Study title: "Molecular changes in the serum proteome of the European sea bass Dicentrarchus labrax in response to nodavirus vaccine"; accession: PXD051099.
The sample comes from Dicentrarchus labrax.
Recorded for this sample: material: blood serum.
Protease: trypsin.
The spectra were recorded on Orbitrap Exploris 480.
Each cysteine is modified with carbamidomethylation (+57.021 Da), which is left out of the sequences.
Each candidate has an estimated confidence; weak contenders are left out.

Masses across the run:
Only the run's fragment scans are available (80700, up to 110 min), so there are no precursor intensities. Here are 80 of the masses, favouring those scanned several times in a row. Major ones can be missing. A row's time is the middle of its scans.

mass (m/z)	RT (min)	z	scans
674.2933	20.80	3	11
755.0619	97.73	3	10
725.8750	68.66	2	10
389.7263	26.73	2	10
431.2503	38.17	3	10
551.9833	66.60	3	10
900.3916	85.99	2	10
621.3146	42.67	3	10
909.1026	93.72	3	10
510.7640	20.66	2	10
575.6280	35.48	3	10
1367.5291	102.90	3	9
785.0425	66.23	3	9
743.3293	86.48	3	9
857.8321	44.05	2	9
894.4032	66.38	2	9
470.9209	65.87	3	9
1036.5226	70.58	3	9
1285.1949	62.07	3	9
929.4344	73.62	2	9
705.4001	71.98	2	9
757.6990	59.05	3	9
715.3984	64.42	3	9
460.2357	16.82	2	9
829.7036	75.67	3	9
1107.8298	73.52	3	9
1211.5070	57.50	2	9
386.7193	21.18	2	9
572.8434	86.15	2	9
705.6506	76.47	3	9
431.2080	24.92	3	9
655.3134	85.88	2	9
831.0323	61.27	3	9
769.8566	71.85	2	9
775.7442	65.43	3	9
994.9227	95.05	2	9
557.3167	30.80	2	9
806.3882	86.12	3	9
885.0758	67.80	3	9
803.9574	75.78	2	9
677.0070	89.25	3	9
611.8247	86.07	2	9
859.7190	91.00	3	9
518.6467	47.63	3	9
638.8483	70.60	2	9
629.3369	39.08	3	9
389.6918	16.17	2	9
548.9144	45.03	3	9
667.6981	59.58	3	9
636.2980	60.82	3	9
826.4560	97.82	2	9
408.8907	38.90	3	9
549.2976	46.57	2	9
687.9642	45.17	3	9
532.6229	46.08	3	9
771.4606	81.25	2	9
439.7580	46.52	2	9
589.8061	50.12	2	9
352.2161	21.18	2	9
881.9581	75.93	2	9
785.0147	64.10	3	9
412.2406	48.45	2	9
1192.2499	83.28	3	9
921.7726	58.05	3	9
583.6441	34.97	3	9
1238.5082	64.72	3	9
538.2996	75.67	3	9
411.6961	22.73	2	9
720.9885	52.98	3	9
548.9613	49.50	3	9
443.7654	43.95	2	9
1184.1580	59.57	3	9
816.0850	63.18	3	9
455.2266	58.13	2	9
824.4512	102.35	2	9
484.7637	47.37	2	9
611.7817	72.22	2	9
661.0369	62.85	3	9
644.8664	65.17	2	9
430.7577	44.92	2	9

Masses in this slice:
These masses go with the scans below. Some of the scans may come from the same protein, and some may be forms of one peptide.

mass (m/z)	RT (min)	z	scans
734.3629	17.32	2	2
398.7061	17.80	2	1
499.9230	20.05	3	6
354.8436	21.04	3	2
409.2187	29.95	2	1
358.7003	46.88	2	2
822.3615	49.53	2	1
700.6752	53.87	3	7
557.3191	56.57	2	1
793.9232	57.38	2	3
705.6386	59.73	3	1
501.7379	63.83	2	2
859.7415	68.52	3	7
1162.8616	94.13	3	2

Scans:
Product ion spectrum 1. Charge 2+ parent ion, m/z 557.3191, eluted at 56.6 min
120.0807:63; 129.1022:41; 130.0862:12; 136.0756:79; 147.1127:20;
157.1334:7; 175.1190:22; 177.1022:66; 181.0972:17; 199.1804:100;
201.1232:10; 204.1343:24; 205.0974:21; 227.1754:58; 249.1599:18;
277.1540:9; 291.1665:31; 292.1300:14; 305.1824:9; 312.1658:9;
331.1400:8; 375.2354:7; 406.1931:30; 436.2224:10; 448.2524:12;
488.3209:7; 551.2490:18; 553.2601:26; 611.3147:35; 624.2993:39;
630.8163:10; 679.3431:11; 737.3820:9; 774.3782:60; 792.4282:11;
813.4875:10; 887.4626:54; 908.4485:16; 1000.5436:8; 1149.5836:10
Interpreted peaks: a2 = 199.1804; immonium Y = 136.0756; y6 = 774.3782; b2 = 227.1754; y7 = 887.4626; y5 = 611.3147; y1 = 175.1190; int IY-CO = 249.1599; y4 = 448.2524; int IY = 277.1540; y8 = 1000.5436
Assignment: LLIYYATTR (99%)
From: Ig-like domain-containing protein (A0A8P4GL24)
Probably mixed in: GFGNIAFDSGK, 2+, precursor 556.77. Ions: y1 = 147.1127; y2 = 204.1343; b2 = 205.0974; y3 = 291.1665; y4 = 406.1931; y5 = 553.2601; y6 = 624.2993; y7 = 737.3820; y9 = 908.4485

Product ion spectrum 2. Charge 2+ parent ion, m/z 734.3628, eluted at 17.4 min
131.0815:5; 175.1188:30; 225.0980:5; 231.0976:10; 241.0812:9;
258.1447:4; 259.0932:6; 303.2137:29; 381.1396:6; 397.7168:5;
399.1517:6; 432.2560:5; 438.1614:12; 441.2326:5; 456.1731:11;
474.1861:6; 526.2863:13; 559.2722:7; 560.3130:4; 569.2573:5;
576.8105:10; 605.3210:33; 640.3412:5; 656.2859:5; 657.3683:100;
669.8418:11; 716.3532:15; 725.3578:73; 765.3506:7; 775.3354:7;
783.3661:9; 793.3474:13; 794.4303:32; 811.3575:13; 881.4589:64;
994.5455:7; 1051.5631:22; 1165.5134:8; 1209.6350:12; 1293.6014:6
Interpreted peaks: none made
Assignment: no peptide assigned

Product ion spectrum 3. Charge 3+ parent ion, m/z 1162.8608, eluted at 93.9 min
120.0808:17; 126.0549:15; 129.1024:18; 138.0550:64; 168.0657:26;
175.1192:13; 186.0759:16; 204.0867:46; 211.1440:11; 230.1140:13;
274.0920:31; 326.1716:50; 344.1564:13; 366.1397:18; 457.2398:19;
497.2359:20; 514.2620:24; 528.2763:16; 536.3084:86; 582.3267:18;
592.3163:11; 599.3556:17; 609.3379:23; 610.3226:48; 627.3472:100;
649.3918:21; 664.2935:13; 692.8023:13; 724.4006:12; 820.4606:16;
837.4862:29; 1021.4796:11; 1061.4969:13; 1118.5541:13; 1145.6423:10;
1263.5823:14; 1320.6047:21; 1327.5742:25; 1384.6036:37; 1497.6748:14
Interpreted peaks: none made
Assignment: no reliable match

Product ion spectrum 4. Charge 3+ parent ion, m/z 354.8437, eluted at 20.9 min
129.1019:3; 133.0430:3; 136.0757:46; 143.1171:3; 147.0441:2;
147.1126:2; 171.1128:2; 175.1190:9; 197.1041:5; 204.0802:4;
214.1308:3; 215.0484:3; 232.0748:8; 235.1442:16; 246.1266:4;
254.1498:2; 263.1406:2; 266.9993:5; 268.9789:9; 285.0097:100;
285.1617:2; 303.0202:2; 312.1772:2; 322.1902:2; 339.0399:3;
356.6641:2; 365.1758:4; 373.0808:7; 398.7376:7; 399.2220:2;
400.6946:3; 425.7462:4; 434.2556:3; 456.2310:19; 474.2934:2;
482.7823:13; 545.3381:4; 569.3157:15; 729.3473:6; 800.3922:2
Interpreted peaks: immonium Y = 136.0757; y4 = 456.2310; a2 = 235.1442; y5 = 569.3157; y1 = 175.1190; y6 = 729.3473; y6^2 = 365.1758; immonium C(cam) = 133.0430; y7^2 = 400.6946; b2 = 263.1406; y7 = 800.3922; y2 = 312.1772; y5^2 = 285.1617; y6-NH3^2 = 356.6641
Assignment: YVACLGSHR (99%)
From: Vitamin K-dependent protein S (pros1, A0A8C4EA58)

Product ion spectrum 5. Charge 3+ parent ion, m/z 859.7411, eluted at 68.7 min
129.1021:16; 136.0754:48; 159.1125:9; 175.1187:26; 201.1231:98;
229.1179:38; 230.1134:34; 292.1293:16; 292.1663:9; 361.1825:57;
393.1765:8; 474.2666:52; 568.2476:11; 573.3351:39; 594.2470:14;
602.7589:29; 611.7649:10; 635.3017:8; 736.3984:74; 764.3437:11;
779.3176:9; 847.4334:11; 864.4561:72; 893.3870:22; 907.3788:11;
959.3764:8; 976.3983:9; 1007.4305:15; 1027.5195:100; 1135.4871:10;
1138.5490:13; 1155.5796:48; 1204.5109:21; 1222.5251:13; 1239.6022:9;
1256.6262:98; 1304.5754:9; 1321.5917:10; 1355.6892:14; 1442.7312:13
Interpreted peaks: none made
Assignment: no peptide assigned

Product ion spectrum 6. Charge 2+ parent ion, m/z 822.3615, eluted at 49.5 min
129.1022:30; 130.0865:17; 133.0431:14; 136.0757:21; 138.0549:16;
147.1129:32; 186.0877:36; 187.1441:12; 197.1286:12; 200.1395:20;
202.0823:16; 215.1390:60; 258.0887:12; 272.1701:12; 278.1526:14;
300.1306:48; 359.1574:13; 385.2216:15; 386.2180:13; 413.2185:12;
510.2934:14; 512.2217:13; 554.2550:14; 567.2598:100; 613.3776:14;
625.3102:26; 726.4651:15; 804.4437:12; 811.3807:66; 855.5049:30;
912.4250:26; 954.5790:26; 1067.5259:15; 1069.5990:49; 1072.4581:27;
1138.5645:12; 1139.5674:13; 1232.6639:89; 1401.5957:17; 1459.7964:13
Interpreted peaks: y4 = 567.2598; y6 = 811.3807; a2 = 215.1390; y1 = 147.1129; y1-H2O = 129.1022; y8 = 1072.4581; y7 = 912.4250; immonium Y = 136.0757; y1-NH3 = 130.0865; y11 = 1401.5957; immonium C(cam) = 133.0431; b5-H2O = 554.2550
Assignment: EISNQCTPFPCYK (99%)
From: Vitamin K-dependent protein S (pros1, A0A8C4EA58)

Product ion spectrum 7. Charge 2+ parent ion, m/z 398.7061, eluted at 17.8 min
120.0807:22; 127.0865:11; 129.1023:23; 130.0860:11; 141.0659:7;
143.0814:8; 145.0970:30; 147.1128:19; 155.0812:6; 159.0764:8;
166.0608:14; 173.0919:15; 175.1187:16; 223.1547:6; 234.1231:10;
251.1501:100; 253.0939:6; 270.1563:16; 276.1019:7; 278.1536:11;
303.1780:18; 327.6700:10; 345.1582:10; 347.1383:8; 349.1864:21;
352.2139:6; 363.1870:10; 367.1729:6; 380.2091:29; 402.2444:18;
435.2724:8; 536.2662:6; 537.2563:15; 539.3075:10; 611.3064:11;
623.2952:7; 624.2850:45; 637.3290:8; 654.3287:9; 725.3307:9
Interpreted peaks: y3 = 402.2444; y1 = 175.1187; y4^2 = 270.1563; y4 = 539.3075; a2 = 159.0764
Assignment: EGAHINR (55%)
From: Kinesin-like protein KIF19 (kif19, A0A8P4GCB4), if the peptide is right

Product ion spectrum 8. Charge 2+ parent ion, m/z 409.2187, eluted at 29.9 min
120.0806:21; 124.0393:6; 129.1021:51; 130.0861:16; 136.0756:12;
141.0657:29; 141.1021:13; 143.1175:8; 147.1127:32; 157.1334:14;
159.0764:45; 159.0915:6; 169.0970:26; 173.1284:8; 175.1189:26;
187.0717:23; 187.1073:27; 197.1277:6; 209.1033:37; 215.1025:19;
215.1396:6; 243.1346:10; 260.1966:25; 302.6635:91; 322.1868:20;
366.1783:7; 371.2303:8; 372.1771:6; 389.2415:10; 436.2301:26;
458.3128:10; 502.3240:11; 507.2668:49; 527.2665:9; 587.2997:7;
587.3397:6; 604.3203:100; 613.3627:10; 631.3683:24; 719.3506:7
Interpreted peaks: y1-H2O = 129.1021; a2 = 159.0764; y1 = 147.1127; y2 = 260.1966; y5 = 631.3683; b2 = 187.0717; y1-NH3 = 130.0861; y4 = 502.3240; y3 = 389.2415; y5-H2O = 613.3627; y3-H2O = 371.2303; int EIE = 372.1771
Assignment: EGEIELK (40%); or EGELELK (40%)
Leucine and isoleucine cannot be told apart here.
From: RING-type E3 ubiquitin transferase (A0A8C4FGH6), if the peptide is right
Probably mixed in: VDPANFR, 2+, precursor 409.71. Ions: y1 = 175.1189; b2 = 215.1025; y2 = 322.1868; y3 = 436.2301; y4 = 507.2668; y5 = 604.3203; y6 = 719.3506

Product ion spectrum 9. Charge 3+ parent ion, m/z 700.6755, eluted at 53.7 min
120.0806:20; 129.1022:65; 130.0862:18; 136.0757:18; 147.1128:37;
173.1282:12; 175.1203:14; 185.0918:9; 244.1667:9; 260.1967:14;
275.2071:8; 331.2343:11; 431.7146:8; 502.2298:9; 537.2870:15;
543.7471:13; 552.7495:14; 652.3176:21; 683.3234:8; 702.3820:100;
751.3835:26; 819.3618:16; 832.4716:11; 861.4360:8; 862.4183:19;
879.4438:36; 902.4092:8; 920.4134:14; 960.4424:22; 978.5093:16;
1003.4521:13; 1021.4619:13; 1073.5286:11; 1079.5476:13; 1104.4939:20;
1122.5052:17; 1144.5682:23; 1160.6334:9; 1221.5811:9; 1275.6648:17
Interpreted peaks: none made
Assignment: no peptide assigned

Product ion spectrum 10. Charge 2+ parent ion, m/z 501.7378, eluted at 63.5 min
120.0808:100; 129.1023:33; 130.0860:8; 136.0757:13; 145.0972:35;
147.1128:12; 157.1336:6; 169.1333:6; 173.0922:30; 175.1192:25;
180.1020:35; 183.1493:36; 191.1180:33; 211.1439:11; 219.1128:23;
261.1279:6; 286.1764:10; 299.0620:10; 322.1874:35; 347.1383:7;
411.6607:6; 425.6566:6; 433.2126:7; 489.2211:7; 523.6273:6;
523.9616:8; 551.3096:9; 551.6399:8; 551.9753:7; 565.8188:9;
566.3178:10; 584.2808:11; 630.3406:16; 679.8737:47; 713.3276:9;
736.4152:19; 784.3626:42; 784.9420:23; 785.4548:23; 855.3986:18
Interpreted peaks: immonium F = 120.0808; y6 = 784.3626; y2 = 322.1874; a2 = 191.1180; y1 = 175.1192; b2 = 219.1128; y7 = 855.3986; y4 = 584.2808; y5 = 713.3276
Assignment: FAAEFDFR (99%)
From: Vitamin K-dependent protein S (pros1, A0A8C4EA58)

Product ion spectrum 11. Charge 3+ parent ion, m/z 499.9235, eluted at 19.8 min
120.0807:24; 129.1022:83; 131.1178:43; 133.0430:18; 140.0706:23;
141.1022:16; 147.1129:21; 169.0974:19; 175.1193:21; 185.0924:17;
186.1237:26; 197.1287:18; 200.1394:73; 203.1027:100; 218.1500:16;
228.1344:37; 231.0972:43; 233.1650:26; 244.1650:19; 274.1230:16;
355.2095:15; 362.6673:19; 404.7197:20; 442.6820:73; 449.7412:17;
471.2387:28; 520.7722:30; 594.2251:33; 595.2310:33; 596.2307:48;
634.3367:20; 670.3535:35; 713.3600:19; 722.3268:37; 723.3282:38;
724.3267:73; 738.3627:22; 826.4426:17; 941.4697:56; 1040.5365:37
Interpreted peaks: a2 = 203.1027; y1-H2O = 129.1022; y2-H2O = 200.1394; y8 = 941.4697; b2 = 231.0972; y9 = 1040.5365; y9^2 = 520.7722; y8^2 = 471.2387; y1 = 147.1129; y11^2 = 634.3367; y7-H2O^2 = 404.7197; y7 = 826.4426; y2 = 218.1500; y3 = 355.2095
Assignment: TENIVDEKDVHAK (75%)

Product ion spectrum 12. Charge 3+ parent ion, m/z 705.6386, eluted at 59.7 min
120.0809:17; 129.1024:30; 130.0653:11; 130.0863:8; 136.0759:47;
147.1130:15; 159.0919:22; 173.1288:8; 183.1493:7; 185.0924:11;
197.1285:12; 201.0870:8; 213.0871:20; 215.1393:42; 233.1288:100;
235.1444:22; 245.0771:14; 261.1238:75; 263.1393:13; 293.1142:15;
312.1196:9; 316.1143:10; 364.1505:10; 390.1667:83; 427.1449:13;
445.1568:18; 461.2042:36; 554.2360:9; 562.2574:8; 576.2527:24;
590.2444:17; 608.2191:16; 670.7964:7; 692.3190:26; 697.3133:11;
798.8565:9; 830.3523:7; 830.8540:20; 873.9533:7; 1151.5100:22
Interpreted peaks: none made
Assignment: unassigned

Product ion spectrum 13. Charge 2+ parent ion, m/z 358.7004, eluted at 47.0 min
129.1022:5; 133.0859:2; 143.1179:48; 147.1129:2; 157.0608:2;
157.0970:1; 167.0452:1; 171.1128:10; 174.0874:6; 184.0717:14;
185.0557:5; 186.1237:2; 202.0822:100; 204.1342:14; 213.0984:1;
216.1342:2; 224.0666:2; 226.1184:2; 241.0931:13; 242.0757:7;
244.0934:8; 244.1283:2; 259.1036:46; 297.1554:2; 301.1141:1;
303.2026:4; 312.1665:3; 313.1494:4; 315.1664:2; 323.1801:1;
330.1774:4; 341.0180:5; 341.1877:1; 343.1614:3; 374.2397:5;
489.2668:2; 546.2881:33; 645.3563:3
Interpreted peaks: a2 = 143.1179; y5 = 546.2881; b2 = 171.1128; y3 = 374.2397; y1-H2O = 129.1022; b4 = 343.1614; y1 = 147.1129; a4 = 315.1664; y4 = 489.2668
Assignment: IGGDVQK (90%)
From: C-CAP/cofactor C-like domain-containing protein (cap1, A0A8C4HAL0)

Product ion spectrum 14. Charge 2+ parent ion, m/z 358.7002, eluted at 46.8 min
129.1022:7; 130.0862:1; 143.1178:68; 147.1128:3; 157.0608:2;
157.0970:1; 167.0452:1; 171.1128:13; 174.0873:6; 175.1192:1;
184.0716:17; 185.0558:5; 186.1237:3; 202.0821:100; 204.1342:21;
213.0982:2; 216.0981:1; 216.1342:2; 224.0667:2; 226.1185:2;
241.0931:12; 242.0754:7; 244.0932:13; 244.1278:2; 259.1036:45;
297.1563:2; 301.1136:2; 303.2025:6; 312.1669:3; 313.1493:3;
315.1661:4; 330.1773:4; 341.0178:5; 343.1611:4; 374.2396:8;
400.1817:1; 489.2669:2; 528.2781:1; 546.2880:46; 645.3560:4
Same precursor as scan 13 and at about the same time. Recurring here: scan 13's b2, b4, y1, y3, y4 and y5.
Interpreted peaks: a2 = 143.1178; y5 = 546.2880; b2 = 171.1128; y3 = 374.2396; y1-H2O = 129.1022; b4 = 343.1611; a4 = 315.1661; y1 = 147.1128; y4 = 489.2669; y1-NH3 = 130.0862; y5-H2O = 528.2781; int GDVQ = 400.1817
Assignment: IGGDVQK (95%)
From: C-CAP/cofactor C-like domain-containing protein (cap1, A0A8C4HAL0)

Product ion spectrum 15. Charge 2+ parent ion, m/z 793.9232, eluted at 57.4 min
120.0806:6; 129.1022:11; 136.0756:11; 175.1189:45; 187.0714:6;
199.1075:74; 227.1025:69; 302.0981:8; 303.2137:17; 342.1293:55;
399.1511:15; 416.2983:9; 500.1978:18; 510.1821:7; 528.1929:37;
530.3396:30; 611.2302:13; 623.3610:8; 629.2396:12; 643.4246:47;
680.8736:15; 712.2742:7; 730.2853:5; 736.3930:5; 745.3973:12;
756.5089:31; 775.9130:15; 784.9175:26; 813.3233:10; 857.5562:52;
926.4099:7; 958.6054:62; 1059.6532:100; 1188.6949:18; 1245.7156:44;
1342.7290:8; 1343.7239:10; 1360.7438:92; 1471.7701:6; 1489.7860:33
Interpreted peaks: none made
Assignment: unassigned

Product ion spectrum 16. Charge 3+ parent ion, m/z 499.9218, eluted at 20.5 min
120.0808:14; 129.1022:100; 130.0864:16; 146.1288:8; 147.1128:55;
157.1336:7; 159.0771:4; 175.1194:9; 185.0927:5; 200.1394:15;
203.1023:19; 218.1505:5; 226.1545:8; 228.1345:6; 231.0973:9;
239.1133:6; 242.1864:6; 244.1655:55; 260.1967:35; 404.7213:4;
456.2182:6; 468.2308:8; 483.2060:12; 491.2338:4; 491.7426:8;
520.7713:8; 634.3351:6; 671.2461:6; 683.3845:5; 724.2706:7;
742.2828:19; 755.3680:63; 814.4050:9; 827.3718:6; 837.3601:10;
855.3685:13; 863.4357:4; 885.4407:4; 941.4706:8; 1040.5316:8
Interpreted peaks: y1-H2O = 129.1022; y1 = 147.1128; a2 = 203.1023; y1-NH3 = 130.0864; y2-H2O = 200.1394; b2 = 231.0973; y9 = 1040.5316; y8 = 941.4706; y9^2 = 520.7713; y11^2 = 634.3351; y2 = 218.1505; y7-H2O^2 = 404.7213
Assignment: TENIVDEKDVHAK (40%)

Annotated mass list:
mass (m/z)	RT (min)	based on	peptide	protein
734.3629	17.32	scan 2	not assigned	-
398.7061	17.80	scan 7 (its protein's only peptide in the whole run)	EGAHINR (uncertain)	kif19, if the peptide is right (rests on one peptide)
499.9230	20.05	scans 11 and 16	TENIVDEKDVHAK (uncertain)	-
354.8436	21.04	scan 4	YVACLGSHR	pros1
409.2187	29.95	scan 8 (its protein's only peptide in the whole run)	EGEIELK (only a guess)	RING-type E3 ubiquitin transferase (A0A8C4FGH6), if the peptide is right (rests on one peptide)
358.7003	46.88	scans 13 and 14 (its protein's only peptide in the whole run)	IGGDVQK	cap1 (rests on one peptide)
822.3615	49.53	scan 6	EISNQCTPFPCYK	pros1
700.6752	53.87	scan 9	not assigned	-
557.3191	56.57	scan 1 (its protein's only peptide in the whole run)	LLIYYATTR	Ig-like domain-containing protein (A0A8P4GL24) (rests on one peptide)
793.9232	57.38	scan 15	not assigned	-
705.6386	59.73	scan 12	not assigned	-
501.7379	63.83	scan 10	FAAEFDFR	pros1
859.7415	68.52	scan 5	not assigned	-
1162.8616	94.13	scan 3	not assigned	-

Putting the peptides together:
- Scans 4, 6 and 10: 3 peptides of Vitamin K-dependent protein S (pros1, A0A8C4EA58). These scans cover residues 86-94, 116-128 and 323-330 of its 679 residues.